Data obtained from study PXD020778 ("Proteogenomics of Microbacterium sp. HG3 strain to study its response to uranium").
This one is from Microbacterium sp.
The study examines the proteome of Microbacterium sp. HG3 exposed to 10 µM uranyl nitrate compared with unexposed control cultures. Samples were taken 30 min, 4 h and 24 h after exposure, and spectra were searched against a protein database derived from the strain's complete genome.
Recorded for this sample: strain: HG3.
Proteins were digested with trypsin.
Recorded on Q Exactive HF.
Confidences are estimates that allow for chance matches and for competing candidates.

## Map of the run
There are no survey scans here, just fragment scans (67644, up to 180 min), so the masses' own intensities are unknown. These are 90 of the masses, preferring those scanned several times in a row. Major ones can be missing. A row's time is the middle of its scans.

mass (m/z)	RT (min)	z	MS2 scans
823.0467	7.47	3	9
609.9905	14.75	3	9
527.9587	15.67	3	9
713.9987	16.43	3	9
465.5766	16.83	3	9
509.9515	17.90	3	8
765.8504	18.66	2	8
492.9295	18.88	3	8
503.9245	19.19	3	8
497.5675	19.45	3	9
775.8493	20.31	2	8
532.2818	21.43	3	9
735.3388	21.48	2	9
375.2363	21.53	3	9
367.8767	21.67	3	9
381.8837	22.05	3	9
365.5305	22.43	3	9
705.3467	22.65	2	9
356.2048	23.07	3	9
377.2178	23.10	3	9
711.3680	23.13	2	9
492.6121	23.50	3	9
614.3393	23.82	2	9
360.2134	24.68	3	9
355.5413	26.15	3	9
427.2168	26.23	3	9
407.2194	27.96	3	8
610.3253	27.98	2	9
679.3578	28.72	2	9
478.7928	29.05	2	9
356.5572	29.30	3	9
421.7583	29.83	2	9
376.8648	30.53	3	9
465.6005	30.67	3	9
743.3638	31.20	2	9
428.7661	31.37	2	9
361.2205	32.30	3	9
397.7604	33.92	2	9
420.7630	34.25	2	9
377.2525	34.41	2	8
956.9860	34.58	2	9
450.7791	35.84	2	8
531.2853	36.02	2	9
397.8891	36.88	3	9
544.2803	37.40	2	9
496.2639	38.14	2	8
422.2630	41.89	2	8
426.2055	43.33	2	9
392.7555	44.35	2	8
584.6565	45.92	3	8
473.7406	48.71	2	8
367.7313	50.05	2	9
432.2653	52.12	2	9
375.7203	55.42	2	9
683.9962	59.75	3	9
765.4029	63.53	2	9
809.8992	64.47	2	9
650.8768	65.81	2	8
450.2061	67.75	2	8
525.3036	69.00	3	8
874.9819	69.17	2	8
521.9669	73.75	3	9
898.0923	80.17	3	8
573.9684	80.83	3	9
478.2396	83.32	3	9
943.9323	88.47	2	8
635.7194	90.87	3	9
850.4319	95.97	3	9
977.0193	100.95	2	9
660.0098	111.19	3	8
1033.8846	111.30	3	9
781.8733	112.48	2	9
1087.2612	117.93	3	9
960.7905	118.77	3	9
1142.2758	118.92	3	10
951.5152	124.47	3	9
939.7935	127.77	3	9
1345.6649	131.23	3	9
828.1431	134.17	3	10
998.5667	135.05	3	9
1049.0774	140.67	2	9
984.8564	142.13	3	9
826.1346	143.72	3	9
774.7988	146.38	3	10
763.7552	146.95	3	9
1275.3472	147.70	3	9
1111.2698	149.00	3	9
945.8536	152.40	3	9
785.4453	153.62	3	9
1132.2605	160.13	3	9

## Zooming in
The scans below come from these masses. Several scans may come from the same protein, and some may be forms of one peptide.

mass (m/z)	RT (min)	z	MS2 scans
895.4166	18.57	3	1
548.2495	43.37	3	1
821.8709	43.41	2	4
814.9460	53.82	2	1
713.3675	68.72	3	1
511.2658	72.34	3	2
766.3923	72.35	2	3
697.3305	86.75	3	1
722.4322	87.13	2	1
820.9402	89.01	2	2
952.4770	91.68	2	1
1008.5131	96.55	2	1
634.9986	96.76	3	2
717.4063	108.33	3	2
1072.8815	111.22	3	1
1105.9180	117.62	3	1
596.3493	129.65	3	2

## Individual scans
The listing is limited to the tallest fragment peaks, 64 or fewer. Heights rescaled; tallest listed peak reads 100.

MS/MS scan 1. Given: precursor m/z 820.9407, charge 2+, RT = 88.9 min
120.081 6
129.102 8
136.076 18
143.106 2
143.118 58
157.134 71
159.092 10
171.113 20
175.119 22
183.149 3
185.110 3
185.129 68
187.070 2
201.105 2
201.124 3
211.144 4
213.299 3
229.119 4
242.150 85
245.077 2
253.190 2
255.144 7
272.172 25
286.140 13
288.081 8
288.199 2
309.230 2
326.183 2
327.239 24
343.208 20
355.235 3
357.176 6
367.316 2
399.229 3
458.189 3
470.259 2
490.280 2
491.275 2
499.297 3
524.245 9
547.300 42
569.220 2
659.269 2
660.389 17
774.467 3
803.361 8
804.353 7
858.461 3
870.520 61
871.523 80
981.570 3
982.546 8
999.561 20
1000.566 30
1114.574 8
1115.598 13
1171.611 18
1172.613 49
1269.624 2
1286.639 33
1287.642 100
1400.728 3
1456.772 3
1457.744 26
Sequence: ALGIDGDEPIIGFAPR
Confidence in the match: 0.90
Source protein: WYL domain-containing protein (PWF71_08445, A0AAJ5VE97, Microbacterium maritypicum)
Peaks accounted for:
120.081 6 imm(F)
129.102 8 unassigned
136.076 18 unassigned
143.106 2 unassigned
143.118 58 int LG-CO
157.134 71 a2
159.092 10 unassigned
171.113 20 int LG
175.119 22 y1
183.149 3 int PI-CO
185.110 3 unassigned
185.129 68 b2
187.070 2 unassigned
201.105 2 unassigned
201.124 3 int ID-CO
211.144 4 int PI
213.299 3 unassigned
229.119 4 int ID
242.150 85 b3
245.077 2 int DE
253.190 2 unassigned
255.144 7 y2-NH3
272.172 25 y2
286.140 13 int GID
288.081 8 int DGD
288.199 2 unassigned
309.230 2 unassigned
326.183 2 y3-NH3
327.239 24 a4
343.208 20 y3
355.235 3 b4
357.176 6 unassigned
367.316 2 unassigned
399.229 3 unassigned
458.189 3 unassigned
470.259 2 b5
490.280 2 y4
491.275 2 y9-H2O++
499.297 3 unassigned
524.245 9 unassigned
547.300 42 y5
569.220 2 unassigned
659.269 2 unassigned
660.389 17 y6
774.467 3 unassigned
803.361 8 unassigned
804.353 7 unassigned
858.461 3 unassigned
870.520 61 y8
871.523 80 unassigned
981.570 3 unassigned
982.546 8 y9-NH3
999.561 20 y9
1000.566 30 unassigned
1114.574 8 unassigned
1115.598 13 unassigned
1171.611 18 y11
1172.613 49 unassigned
1269.624 2 y12-NH3
1286.639 33 y12
1287.642 100 unassigned
1400.728 3 unassigned
1456.772 3 unassigned
1457.744 26 unassigned

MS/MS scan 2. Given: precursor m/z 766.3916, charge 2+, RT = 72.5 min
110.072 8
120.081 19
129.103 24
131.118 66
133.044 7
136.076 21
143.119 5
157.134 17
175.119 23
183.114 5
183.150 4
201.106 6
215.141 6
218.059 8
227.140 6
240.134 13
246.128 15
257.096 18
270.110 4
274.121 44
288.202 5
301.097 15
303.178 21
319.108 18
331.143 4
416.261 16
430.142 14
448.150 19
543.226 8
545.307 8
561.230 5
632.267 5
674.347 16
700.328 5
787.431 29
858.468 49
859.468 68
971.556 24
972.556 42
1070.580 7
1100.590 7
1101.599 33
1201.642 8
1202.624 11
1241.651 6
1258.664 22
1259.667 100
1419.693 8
Sequence: IC(cam)GTEIALEEIGAR
Confidence in the match: 0.99
Source protein: DNA-(apurinic or apyrimidinic site) lyase (MLI01_08400, A0A4Y4B2F1, Microbacterium maritypicum)
Peaks accounted for:
110.072 8 unassigned
120.081 19 unassigned
129.103 24 unassigned
131.118 66 unassigned
133.044 7 imm(C(cam))
136.076 21 unassigned
143.119 5 unassigned
157.134 17 unassigned
175.119 23 y1
183.114 5 unassigned
183.150 4 unassigned
201.106 6 unassigned
215.141 6 unassigned
218.059 8 unassigned
227.140 6 unassigned
240.134 13 unassigned
246.128 15 a2
257.096 18 unassigned
270.110 4 unassigned
274.121 44 b2
288.202 5 unassigned
301.097 15 int C(cam)GT-H2O
303.178 21 y3
319.108 18 int C(cam)GT
331.143 4 b3
416.261 16 y4
430.142 14 unassigned
448.150 19 int C(cam)GTE
543.226 8 b5-H2O
545.307 8 y5
561.230 5 b5
632.267 5 unassigned
674.347 16 y6
700.328 5 unassigned
787.431 29 y7
858.468 49 y8
859.468 68 unassigned
971.556 24 y9
972.556 42 unassigned
1070.580 7 unassigned
1100.590 7 y10
1101.599 33 unassigned
1201.642 8 y11
1202.624 11 unassigned
1241.651 6 unassigned
1258.664 22 y12
1259.667 100 unassigned
1419.693 8 unassigned

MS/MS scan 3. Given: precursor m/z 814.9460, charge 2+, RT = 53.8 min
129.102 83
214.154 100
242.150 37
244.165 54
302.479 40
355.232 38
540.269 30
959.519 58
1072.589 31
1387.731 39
Sequence: QLLDSLSAVENSKPK
Confidence in the match: 0.90
Source protein: DUF58 domain-containing protein (F6W70_12115, A0AAD3ZY18, Microbacterium maritypicum)
Peaks accounted for:
129.102 83 y1-H2O
214.154 100 a2
242.150 37 b2
244.165 54 y2
302.479 40 unassigned
355.232 38 b3
540.269 30 b5-NH3
959.519 58 y9
1072.589 31 y10
1387.731 39 y13

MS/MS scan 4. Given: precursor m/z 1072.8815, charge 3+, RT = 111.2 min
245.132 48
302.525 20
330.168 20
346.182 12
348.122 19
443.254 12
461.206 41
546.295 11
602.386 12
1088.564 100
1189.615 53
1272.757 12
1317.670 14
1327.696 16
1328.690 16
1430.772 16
Sequence: LMTDITAADLRGPTAC(cam)VLQTPEEMLATVAK
Confidence in the match: 0.90
Source protein: DNA-(apurinic or apyrimidinic site) lyase (MLI01_08400, A0A4Y4B2F1, Microbacterium maritypicum)
Peaks accounted for:
245.132 48 b2
302.525 20 unassigned
330.168 20 int TDI
346.182 12 b3
348.122 19 int MTD
443.254 12 unassigned
461.206 41 b4
546.295 11 unassigned
602.386 12 y6
1088.564 100 y10
1189.615 53 y11
1272.757 12 unassigned
1317.670 14 y12
1327.696 16 unassigned
1328.690 16 unassigned
1430.772 16 unassigned

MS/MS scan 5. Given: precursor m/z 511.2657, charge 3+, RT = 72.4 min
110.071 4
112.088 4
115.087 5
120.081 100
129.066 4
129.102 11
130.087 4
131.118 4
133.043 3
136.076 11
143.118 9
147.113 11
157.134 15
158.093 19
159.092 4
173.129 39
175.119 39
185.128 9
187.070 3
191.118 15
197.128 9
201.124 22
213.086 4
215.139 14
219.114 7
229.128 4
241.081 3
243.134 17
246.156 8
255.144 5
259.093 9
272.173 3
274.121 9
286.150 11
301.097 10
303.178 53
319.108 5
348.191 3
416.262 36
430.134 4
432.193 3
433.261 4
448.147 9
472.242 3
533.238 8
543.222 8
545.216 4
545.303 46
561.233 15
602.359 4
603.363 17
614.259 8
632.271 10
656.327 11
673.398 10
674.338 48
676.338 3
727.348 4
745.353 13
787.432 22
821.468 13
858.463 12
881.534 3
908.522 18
Same neutral mass as scan 2, at another charge and at about the same time. Shared peaks include scan 2's b5, y1, y3, y4, y5, y6, y7 and y8.
Sequence: IC(cam)GTEIALEEIGAR
Confidence in the match: 0.99
Source protein: DNA-(apurinic or apyrimidinic site) lyase (MLI01_08400, A0A4Y4B2F1, Microbacterium maritypicum)
Peaks accounted for:
110.071 4 unassigned
112.088 4 imm(R-NH3)
115.087 5 unassigned
120.081 100 unassigned
129.066 4 int GA
129.102 11 unassigned
130.087 4 unassigned
131.118 4 unassigned
133.043 3 imm(C(cam))
136.076 11 unassigned
143.118 9 unassigned
147.113 11 unassigned
157.134 15 int IA-CO
158.093 19 y1-NH3
159.092 4 unassigned
173.129 39 unassigned
175.119 39 y1
185.128 9 int IA
187.070 3 unassigned
191.118 15 unassigned
197.128 9 unassigned
201.124 22 unassigned
213.086 4 unassigned
215.139 14 int EI-CO
219.114 7 unassigned
229.128 4 y2-NH3
241.081 3 int EE-H2O
243.134 17 int EI
246.156 8 y2
255.144 5 unassigned
259.093 9 int EE
272.173 3 unassigned
274.121 9 b2
286.150 11 y3-NH3
301.097 10 int C(cam)GT-H2O
303.178 53 y3
319.108 5 int C(cam)GT
348.191 3 unassigned
416.262 36 y4
430.134 4 unassigned
432.193 3 b4
433.261 4 unassigned
448.147 9 int C(cam)GTE
472.242 3 unassigned
533.238 8 a5
543.222 8 b5-H2O
545.216 4 unassigned
545.303 46 y5
561.233 15 b5
602.359 4 unassigned
603.363 17 unassigned
614.259 8 unassigned
632.271 10 unassigned
656.327 11 y6-H2O
673.398 10 unassigned
674.338 48 y6
676.338 3 unassigned
727.348 4 b7-H2O
745.353 13 b7
787.432 22 y7
821.468 13 unassigned
858.463 12 y8
881.534 3 unassigned
908.522 18 unassigned

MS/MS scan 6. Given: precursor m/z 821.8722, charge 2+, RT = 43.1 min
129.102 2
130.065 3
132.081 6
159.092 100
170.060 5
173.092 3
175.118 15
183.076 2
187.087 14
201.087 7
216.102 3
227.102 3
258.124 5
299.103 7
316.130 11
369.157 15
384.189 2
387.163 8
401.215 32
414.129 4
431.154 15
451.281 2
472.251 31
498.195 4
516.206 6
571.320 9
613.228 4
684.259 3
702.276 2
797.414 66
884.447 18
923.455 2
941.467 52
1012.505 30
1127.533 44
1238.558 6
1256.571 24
Sequence: EAWEDAGSPEVAPER
Confidence in the match: 0.99
Peaks accounted for:
129.102 2 unassigned
130.065 3 unassigned
132.081 6 unassigned
159.092 100 imm(W)
170.060 5 unassigned
173.092 3 a2
175.118 15 y1
183.076 2 b2-H2O
187.087 14 unassigned
201.087 7 b2
216.102 3 unassigned
227.102 3 int PE
258.124 5 int AW
299.103 7 unassigned
316.130 11 int WE
369.157 15 b3-H2O
384.189 2 y3-NH3
387.163 8 b3
401.215 32 y3
414.129 4 unassigned
431.154 15 int WED
451.281 2 unassigned
472.251 31 y4
498.195 4 b4-H2O
516.206 6 b4
571.320 9 y5
613.228 4 b5-H2O
684.259 3 b6-H2O
702.276 2 b6
797.414 66 y7
884.447 18 y8
923.455 2 y9-H2O
941.467 52 y9
1012.505 30 y10
1127.533 44 y11
1238.558 6 y12-H2O
1256.571 24 y12

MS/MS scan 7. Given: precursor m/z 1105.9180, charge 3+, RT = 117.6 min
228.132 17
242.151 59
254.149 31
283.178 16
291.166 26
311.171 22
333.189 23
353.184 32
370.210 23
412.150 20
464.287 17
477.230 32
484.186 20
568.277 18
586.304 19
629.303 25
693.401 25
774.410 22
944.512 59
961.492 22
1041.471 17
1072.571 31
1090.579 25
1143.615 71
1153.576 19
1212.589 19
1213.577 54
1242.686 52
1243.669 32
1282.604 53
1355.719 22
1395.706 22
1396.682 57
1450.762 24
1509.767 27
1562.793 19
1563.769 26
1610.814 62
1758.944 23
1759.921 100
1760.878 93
Sequence: unassigned

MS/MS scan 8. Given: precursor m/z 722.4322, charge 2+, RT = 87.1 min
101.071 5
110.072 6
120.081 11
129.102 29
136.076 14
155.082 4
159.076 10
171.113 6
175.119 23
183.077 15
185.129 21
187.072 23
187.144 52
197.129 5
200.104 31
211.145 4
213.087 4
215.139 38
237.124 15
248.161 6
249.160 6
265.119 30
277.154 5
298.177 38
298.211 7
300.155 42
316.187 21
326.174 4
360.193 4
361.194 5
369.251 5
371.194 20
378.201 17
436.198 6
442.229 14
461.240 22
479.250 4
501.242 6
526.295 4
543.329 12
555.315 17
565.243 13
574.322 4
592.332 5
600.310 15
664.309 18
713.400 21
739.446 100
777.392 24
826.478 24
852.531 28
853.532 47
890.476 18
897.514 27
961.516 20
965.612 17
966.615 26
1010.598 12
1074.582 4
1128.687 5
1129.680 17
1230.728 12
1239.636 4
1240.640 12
Sequence: TLTYIIPVPGTLR
Confidence in the match: 0.99
Peaks accounted for:
101.071 5 unassigned
110.072 6 unassigned
120.081 11 unassigned
129.102 29 unassigned
136.076 14 imm(Y)
155.082 4 unassigned
159.076 10 unassigned
171.113 6 unassigned
175.119 23 y1
183.077 15 unassigned
185.129 21 unassigned
187.072 23 unassigned
187.144 52 a2
197.129 5 b2-H2O
200.104 31 unassigned
211.145 4 unassigned
213.087 4 unassigned
215.139 38 b2
237.124 15 unassigned
248.161 6 unassigned
249.160 6 unassigned
265.119 30 unassigned
277.154 5 unassigned
298.177 38 b3-H2O
298.211 7 unassigned
300.155 42 unassigned
316.187 21 b3
326.174 4 unassigned
360.193 4 int LTY-H2O
361.194 5 unassigned
369.251 5 unassigned
371.194 20 unassigned
378.201 17 int LTY
436.198 6 unassigned
442.229 14 unassigned
461.240 22 b4-H2O
479.250 4 b4
501.242 6 unassigned
526.295 4 y5-NH3
543.329 12 y5
555.315 17 unassigned
565.243 13 unassigned
574.322 4 b5-H2O
592.332 5 b5
600.310 15 unassigned
664.309 18 unassigned
713.400 21 unassigned
739.446 100 y7
777.392 24 unassigned
826.478 24 unassigned
852.531 28 y8
853.532 47 unassigned
890.476 18 unassigned
897.514 27 unassigned
961.516 20 unassigned
965.612 17 y9
966.615 26 unassigned
1010.598 12 unassigned
1074.582 4 unassigned
1128.687 5 y10
1129.680 17 unassigned
1230.728 12 unassigned
1239.636 4 unassigned
1240.640 12 unassigned
Probably co-isolated: GELALAILVENM(ox)R (2+, m/z 722.89): b2 187.072, b3 300.155, b4 371.194, y3 436.198, b6 555.315, y4 565.243, y5 664.309, y6 777.392, y7 890.476, y8 961.516

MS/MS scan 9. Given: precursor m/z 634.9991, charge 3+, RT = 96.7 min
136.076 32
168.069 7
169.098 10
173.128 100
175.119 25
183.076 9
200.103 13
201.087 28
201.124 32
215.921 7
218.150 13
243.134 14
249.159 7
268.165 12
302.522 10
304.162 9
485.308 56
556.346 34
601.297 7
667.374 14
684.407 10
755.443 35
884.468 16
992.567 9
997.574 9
Sequence: SLFAEAESALEAQAPAVAK
Confidence in the match: 0.90
Peaks accounted for:
136.076 32 unassigned
168.069 7 unassigned
169.098 10 int AP
173.128 100 a2
175.119 25 unassigned
183.076 9 int AE-H2O
200.103 13 int AQ
201.087 28 int AE
201.124 32 b2
215.921 7 unassigned
218.150 13 y2
243.134 14 int LE
249.159 7 unassigned
268.165 12 int PAV
302.522 10 unassigned
304.162 9 unassigned
485.308 56 y5
556.346 34 y6
601.297 7 b6-H2O
667.374 14 y7-NH3
684.407 10 y7
755.443 35 y8
884.468 16 unassigned
992.567 9 unassigned
997.574 9 y10

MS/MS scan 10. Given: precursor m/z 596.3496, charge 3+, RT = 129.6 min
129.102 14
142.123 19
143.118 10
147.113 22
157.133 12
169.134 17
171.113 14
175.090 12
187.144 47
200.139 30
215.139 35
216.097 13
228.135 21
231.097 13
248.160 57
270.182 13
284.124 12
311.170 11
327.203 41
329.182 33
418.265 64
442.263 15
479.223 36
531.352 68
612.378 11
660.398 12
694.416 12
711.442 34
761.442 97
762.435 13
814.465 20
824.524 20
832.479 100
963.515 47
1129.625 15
Sequence: LTNLVVALMATEIGLTK
Confidence in the match: 0.99
Source protein: WYL domain-containing protein (PWF71_08445, A0AAJ5VE97, Microbacterium maritypicum)
Peaks accounted for:
129.102 14 y1-H2O
142.123 19 unassigned
143.118 10 int VA-CO
147.113 22 y1
157.133 12 unassigned
169.134 17 unassigned
171.113 14 int VA
175.090 12 unassigned
187.144 47 a2
200.139 30 int NL-CO
215.139 35 b2
216.097 13 int TN
228.135 21 int NL
231.097 13 int TE
248.160 57 y2
270.182 13 int VVA
284.124 12 unassigned
311.170 11 b3-H2O
327.203 41 int NLV
329.182 33 b3
418.265 64 y4
442.263 15 b4
479.223 36 unassigned
531.352 68 y5
612.378 11 unassigned
660.398 12 y6
694.416 12 b7-NH3
711.442 34 b7
761.442 97 y7
762.435 13 unassigned
814.465 20 y8-H2O
824.524 20 b8
832.479 100 y8
963.515 47 y9
1129.625 15 y11-H2O

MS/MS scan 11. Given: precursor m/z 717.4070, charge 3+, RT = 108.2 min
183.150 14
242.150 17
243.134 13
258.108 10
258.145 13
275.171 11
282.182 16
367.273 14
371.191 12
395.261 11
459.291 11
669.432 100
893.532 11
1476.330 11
Sequence: IGDADVVTVGALEQIPLALQK
Confidence in the match: 0.60
Alternatives: something unlisted, probability 0.40
Source protein: DUF58 domain-containing protein (F6W70_12115, A0AAD3ZY18, Microbacterium maritypicum), if the peptide is right
Peaks accounted for:
183.150 14 unassigned
242.150 17 int QI
243.134 13 int LE
258.108 10 int EQ
258.145 13 a3
275.171 11 y2
282.182 16 int PLA
367.273 14 unassigned
371.191 12 int LEQ
395.261 11 unassigned
459.291 11 y4
669.432 100 y6
893.532 11 y8-NH3
1476.330 11 unassigned

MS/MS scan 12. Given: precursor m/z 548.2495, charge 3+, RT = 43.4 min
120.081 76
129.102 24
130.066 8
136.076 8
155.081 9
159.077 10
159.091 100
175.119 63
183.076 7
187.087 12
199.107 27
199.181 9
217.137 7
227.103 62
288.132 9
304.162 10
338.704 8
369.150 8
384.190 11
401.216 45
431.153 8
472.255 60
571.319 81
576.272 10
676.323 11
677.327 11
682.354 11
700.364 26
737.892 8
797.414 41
The same neutral mass as scan 6, at another charge and at about the same time. The peaks in common include scan 6's y1, y3, y4, y5 and y7.
Sequence: EAWEDAGSPEVAPER
Confidence in the match: 0.99
Peaks accounted for:
120.081 76 unassigned
129.102 24 unassigned
130.066 8 unassigned
136.076 8 unassigned
155.081 9 unassigned
159.077 10 unassigned
159.091 100 imm(W)
175.119 63 y1
183.076 7 b2-H2O
187.087 12 unassigned
199.107 27 int PE-CO
199.181 9 unassigned
217.137 7 unassigned
227.103 62 int PE
288.132 9 unassigned
304.162 10 y2
338.704 8 unassigned
369.150 8 b3-H2O
384.190 11 y3-NH3
401.216 45 y3
431.153 8 int WED
472.255 60 y4
571.319 81 y5
576.272 10 unassigned
676.323 11 unassigned
677.327 11 unassigned
682.354 11 y6-H2O
700.364 26 y6
737.892 8 unassigned
797.414 41 y7

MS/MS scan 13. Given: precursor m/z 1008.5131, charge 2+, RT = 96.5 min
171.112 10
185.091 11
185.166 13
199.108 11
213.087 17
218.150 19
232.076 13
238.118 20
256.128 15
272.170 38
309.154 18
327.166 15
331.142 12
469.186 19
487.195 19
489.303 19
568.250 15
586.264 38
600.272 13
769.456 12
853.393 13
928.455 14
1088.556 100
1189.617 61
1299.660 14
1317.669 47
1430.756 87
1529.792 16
Compared with scan 4, this peptide measures about 1200.61 Da lighter. Recurring here: scan 4's y10, y11 and y12.
Sequence: GPTAC(cam)VLQTPEEMLATVAK
Confidence in the match: 0.99
Source protein: DNA-(apurinic or apyrimidinic site) lyase (MLI01_08400, A0A4Y4B2F1, Microbacterium maritypicum)
Peaks accounted for:
171.112 10 int VA
185.091 11 unassigned
185.166 13 unassigned
199.108 11 int PT
213.087 17 unassigned
218.150 19 y2
232.076 13 int AC(cam)
238.118 20 b3-H2O
256.128 15 b3
272.170 38 unassigned
309.154 18 b4-H2O
327.166 15 b4
331.142 12 int AC(cam)V
469.186 19 b5-H2O
487.195 19 b5
489.303 19 y5
568.250 15 b6-H2O
586.264 38 b6
600.272 13 int PEEML
769.456 12 unassigned
853.393 13 unassigned
928.455 14 b9
1088.556 100 y10
1189.617 61 y11
1299.660 14 y12-H2O
1317.669 47 y12
1430.756 87 y13
1529.792 16 unassigned

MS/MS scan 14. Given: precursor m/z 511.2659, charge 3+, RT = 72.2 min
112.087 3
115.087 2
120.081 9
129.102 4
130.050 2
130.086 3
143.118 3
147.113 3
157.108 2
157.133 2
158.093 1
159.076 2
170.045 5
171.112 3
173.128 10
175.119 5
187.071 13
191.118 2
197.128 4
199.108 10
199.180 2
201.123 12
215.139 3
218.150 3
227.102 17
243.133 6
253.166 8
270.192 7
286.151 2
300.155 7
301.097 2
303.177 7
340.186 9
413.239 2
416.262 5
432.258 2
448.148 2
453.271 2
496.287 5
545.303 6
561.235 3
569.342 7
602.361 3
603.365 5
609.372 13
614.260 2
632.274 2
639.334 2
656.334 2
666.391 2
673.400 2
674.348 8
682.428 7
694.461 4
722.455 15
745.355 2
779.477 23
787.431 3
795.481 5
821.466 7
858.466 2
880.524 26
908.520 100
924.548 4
The same precursor as scan 5 and at about the same time. Recurring here: scan 5's b7, y1, y3, y4, y5, y6, y7 and y8.
Sequence: IC(cam)GTEIALEEIGAR
Confidence in the match: 0.90
Source protein: DNA-(apurinic or apyrimidinic site) lyase (MLI01_08400, A0A4Y4B2F1, Microbacterium maritypicum)
Peaks accounted for:
112.087 3 imm(R-NH3)
115.087 2 unassigned
120.081 9 unassigned
129.102 4 unassigned
130.050 2 unassigned
130.086 3 unassigned
143.118 3 unassigned
147.113 3 unassigned
157.108 2 y1-H2O
157.133 2 unassigned
158.093 1 y1-NH3
159.076 2 unassigned
170.045 5 unassigned
171.112 3 unassigned
173.128 10 unassigned
175.119 5 y1
187.071 13 unassigned
191.118 2 unassigned
197.128 4 unassigned
199.108 10 unassigned
199.180 2 unassigned
201.123 12 unassigned
215.139 3 unassigned
218.150 3 unassigned
227.102 17 unassigned
243.133 6 unassigned
253.166 8 unassigned
270.192 7 unassigned
286.151 2 y3-NH3
300.155 7 unassigned
301.097 2 unassigned
303.177 7 y3
340.186 9 unassigned
413.239 2 unassigned
416.262 5 y4
432.258 2 unassigned
448.148 2 unassigned
453.271 2 unassigned
496.287 5 unassigned
545.303 6 y5
561.235 3 b5
569.342 7 unassigned
602.361 3 unassigned
603.365 5 unassigned
609.372 13 unassigned
614.260 2 unassigned
632.274 2 unassigned
639.334 2 unassigned
656.334 2 y6-H2O
666.391 2 unassigned
673.400 2 unassigned
674.348 8 y6
682.428 7 unassigned
694.461 4 unassigned
722.455 15 unassigned
745.355 2 b7
779.477 23 unassigned
787.431 3 y7
795.481 5 unassigned
821.466 7 unassigned
858.466 2 y8
880.524 26 unassigned
908.520 100 unassigned
924.548 4 unassigned

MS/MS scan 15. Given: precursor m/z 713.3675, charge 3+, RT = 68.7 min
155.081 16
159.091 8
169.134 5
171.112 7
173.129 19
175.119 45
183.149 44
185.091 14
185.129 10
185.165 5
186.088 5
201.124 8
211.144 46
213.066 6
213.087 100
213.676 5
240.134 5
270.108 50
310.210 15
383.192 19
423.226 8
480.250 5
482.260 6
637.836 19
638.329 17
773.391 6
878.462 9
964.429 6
Sequence: LGPDPLVGDPVENEERFVR
Confidence in the match: 0.90
Source protein: DNA-(apurinic or apyrimidinic site) lyase (MLI01_08400, A0A4Y4B2F1, Microbacterium maritypicum)
Peaks accounted for:
155.081 16 unassigned
159.091 8 unassigned
169.134 5 unassigned
171.112 7 b2
173.129 19 unassigned
175.119 45 y1
183.149 44 unassigned
185.091 14 unassigned
185.129 10 unassigned
185.165 5 unassigned
186.088 5 unassigned
201.124 8 unassigned
211.144 46 unassigned
213.066 6 unassigned
213.087 100 unassigned
213.676 5 unassigned
240.134 5 unassigned
270.108 50 int GPD
310.210 15 unassigned
383.192 19 b4
423.226 8 int PDPL
480.250 5 b5
482.260 6 int PLVGD
637.836 19 y10++
638.329 17 unassigned
773.391 6 y13++
878.462 9 y15++
964.429 6 unassigned

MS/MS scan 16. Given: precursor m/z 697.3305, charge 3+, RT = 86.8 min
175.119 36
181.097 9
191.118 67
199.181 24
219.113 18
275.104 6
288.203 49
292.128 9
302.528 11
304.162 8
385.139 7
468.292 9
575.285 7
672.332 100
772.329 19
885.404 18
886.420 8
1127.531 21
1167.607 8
Sequence: DDVSFHALLEYQPGDDLR
Confidence in the match: 0.90
Source protein: DUF58 domain-containing protein (F6W70_12115, A0AAD3ZY18, Microbacterium maritypicum)
Peaks accounted for:
175.119 36 y1
181.097 9 unassigned
191.118 67 unassigned
199.181 24 unassigned
219.113 18 unassigned
275.104 6 unassigned
288.203 49 y2
292.128 9 int YQ
302.528 11 unassigned
304.162 8 unassigned
385.139 7 unassigned
468.292 9 unassigned
575.285 7 y5
672.332 100 y6
772.329 19 b7
885.404 18 b8
886.420 8 unassigned
1127.531 21 b10
1167.607 8 unassigned

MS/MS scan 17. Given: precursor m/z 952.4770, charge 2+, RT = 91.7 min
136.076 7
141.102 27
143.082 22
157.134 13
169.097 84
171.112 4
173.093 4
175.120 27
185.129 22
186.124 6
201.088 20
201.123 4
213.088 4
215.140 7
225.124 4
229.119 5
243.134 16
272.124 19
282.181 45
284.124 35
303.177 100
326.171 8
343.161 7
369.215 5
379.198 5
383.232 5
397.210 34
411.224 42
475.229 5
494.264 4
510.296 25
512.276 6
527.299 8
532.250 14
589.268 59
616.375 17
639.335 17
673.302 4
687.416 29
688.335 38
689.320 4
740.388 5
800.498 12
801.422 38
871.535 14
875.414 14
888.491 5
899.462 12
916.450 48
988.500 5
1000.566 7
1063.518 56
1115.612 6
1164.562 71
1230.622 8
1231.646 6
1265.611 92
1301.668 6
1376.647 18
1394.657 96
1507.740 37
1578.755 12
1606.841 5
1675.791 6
Sequence: LDPALETTFDIVGGGDQR
Confidence in the match: 0.99
Peaks accounted for:
136.076 7 unassigned
141.102 27 int PA-CO
143.082 22 unassigned
157.134 13 int AL-CO
169.097 84 int PA
171.112 4 unassigned
173.093 4 unassigned
175.120 27 y1
185.129 22 int AL
186.124 6 unassigned
201.088 20 unassigned
201.123 4 a2
213.088 4 int DP
215.140 7 int LE-CO
225.124 4 int LE-H2O
229.119 5 b2
243.134 16 int LE
272.124 19 unassigned
282.181 45 int PAL
284.124 35 int DPA
303.177 100 y2
326.171 8 b3
343.161 7 unassigned
369.215 5 a4
379.198 5 b4-H2O
383.232 5 unassigned
397.210 34 b4
411.224 42 int PALE
475.229 5 y4
494.264 4 unassigned
510.296 25 b5
512.276 6 int PALET
527.299 8 unassigned
532.250 14 y5
589.268 59 y6
616.375 17 unassigned
639.335 17 b6
673.302 4 unassigned
687.416 29 unassigned
688.335 38 y7
689.320 4 y13-NH3++
740.388 5 b7
800.498 12 unassigned
801.422 38 y8
871.535 14 unassigned
875.414 14 unassigned
888.491 5 unassigned
899.462 12 unassigned
916.450 48 y9
988.500 5 b9
1000.566 7 unassigned
1063.518 56 y10
1115.612 6 unassigned
1164.562 71 y11
1230.622 8 unassigned
1231.646 6 unassigned
1265.611 92 y12
1301.668 6 unassigned
1376.647 18 y13-H2O
1394.657 96 y13
1507.740 37 y14
1578.755 12 y15
1606.841 5 unassigned
1675.791 6 unassigned

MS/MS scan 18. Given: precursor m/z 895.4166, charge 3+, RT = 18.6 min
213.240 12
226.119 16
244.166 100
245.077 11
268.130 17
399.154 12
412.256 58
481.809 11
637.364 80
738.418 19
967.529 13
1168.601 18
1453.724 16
Sequence: ADETESNTGGTPAPSTGSGTQTPQPAPK
Confidence in the match: 0.90
Peaks accounted for:
213.240 12 unassigned
226.119 16 int PQ
244.166 100 y2
245.077 11 int DE
268.130 17 unassigned
399.154 12 b4-H2O
412.256 58 y4
481.809 11 unassigned
637.364 80 y6
738.418 19 y7
967.529 13 y9
1168.601 18 y12
1453.724 16 y15

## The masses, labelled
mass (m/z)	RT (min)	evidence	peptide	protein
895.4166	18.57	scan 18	ADETESNTGGTPAPSTGSGTQTPQPAPK	-
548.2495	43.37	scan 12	EAWEDAGSPEVAPER	-
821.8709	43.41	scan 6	EAWEDAGSPEVAPER	-
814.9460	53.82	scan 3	QLLDSLSAVENSKPK	DUF58 domain-containing protein (A0AAD3ZY18)
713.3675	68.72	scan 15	LGPDPLVGDPVENEERFVR	DNA-(apurinic or apyrimidinic site) lyase (A0A4Y4B2F1)
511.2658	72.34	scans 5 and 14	IC(cam)GTEIALEEIGAR	DNA-(apurinic or apyrimidinic site) lyase (A0A4Y4B2F1)
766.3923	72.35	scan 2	IC(cam)GTEIALEEIGAR	DNA-(apurinic or apyrimidinic site) lyase (A0A4Y4B2F1)
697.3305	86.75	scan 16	DDVSFHALLEYQPGDDLR	DUF58 domain-containing protein (A0AAD3ZY18)
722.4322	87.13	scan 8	TLTYIIPVPGTLR	-
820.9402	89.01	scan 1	ALGIDGDEPIIGFAPR	WYL domain-containing protein (A0AAJ5VE97)
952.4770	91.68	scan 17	LDPALETTFDIVGGGDQR	-
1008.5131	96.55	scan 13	GPTAC(cam)VLQTPEEMLATVAK	DNA-(apurinic or apyrimidinic site) lyase (A0A4Y4B2F1)
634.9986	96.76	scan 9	SLFAEAESALEAQAPAVAK	-
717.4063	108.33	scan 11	IGDADVVTVGALEQIPLALQK (uncertain)	DUF58 domain-containing protein (A0AAD3ZY18), if the peptide is right
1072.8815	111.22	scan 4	LMTDITAADLRGPTAC(cam)VLQTPEEMLATVAK	DNA-(apurinic or apyrimidinic site) lyase (A0A4Y4B2F1)
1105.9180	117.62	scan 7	unknown	-
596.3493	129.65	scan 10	LTNLVVALMATEIGLTK	WYL domain-containing protein (A0AAJ5VE97)

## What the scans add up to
- Scans 1 and 10: 2 peptides of WYL domain-containing protein (PWF71_08445, A0AAJ5VE97, Microbacterium maritypicum). These scans cover residues 11-27 and 133-148 of its 330 residues.
- Scans 2, 4, 5, 13, 14 and 15: 4 peptides of DNA-(apurinic or apyrimidinic site) lyase (MLI01_08400, A0A4Y4B2F1, Microbacterium maritypicum). These scans cover residues 157-205 and 309-322 of its 332 residues.
- Scans 3 and 16: 2 peptides of DUF58 domain-containing protein (F6W70_12115, A0AAD3ZY18, Microbacterium maritypicum). These scans cover residues 222-239 and 319-333 of its 420 residues. Scan 11 may belong here too.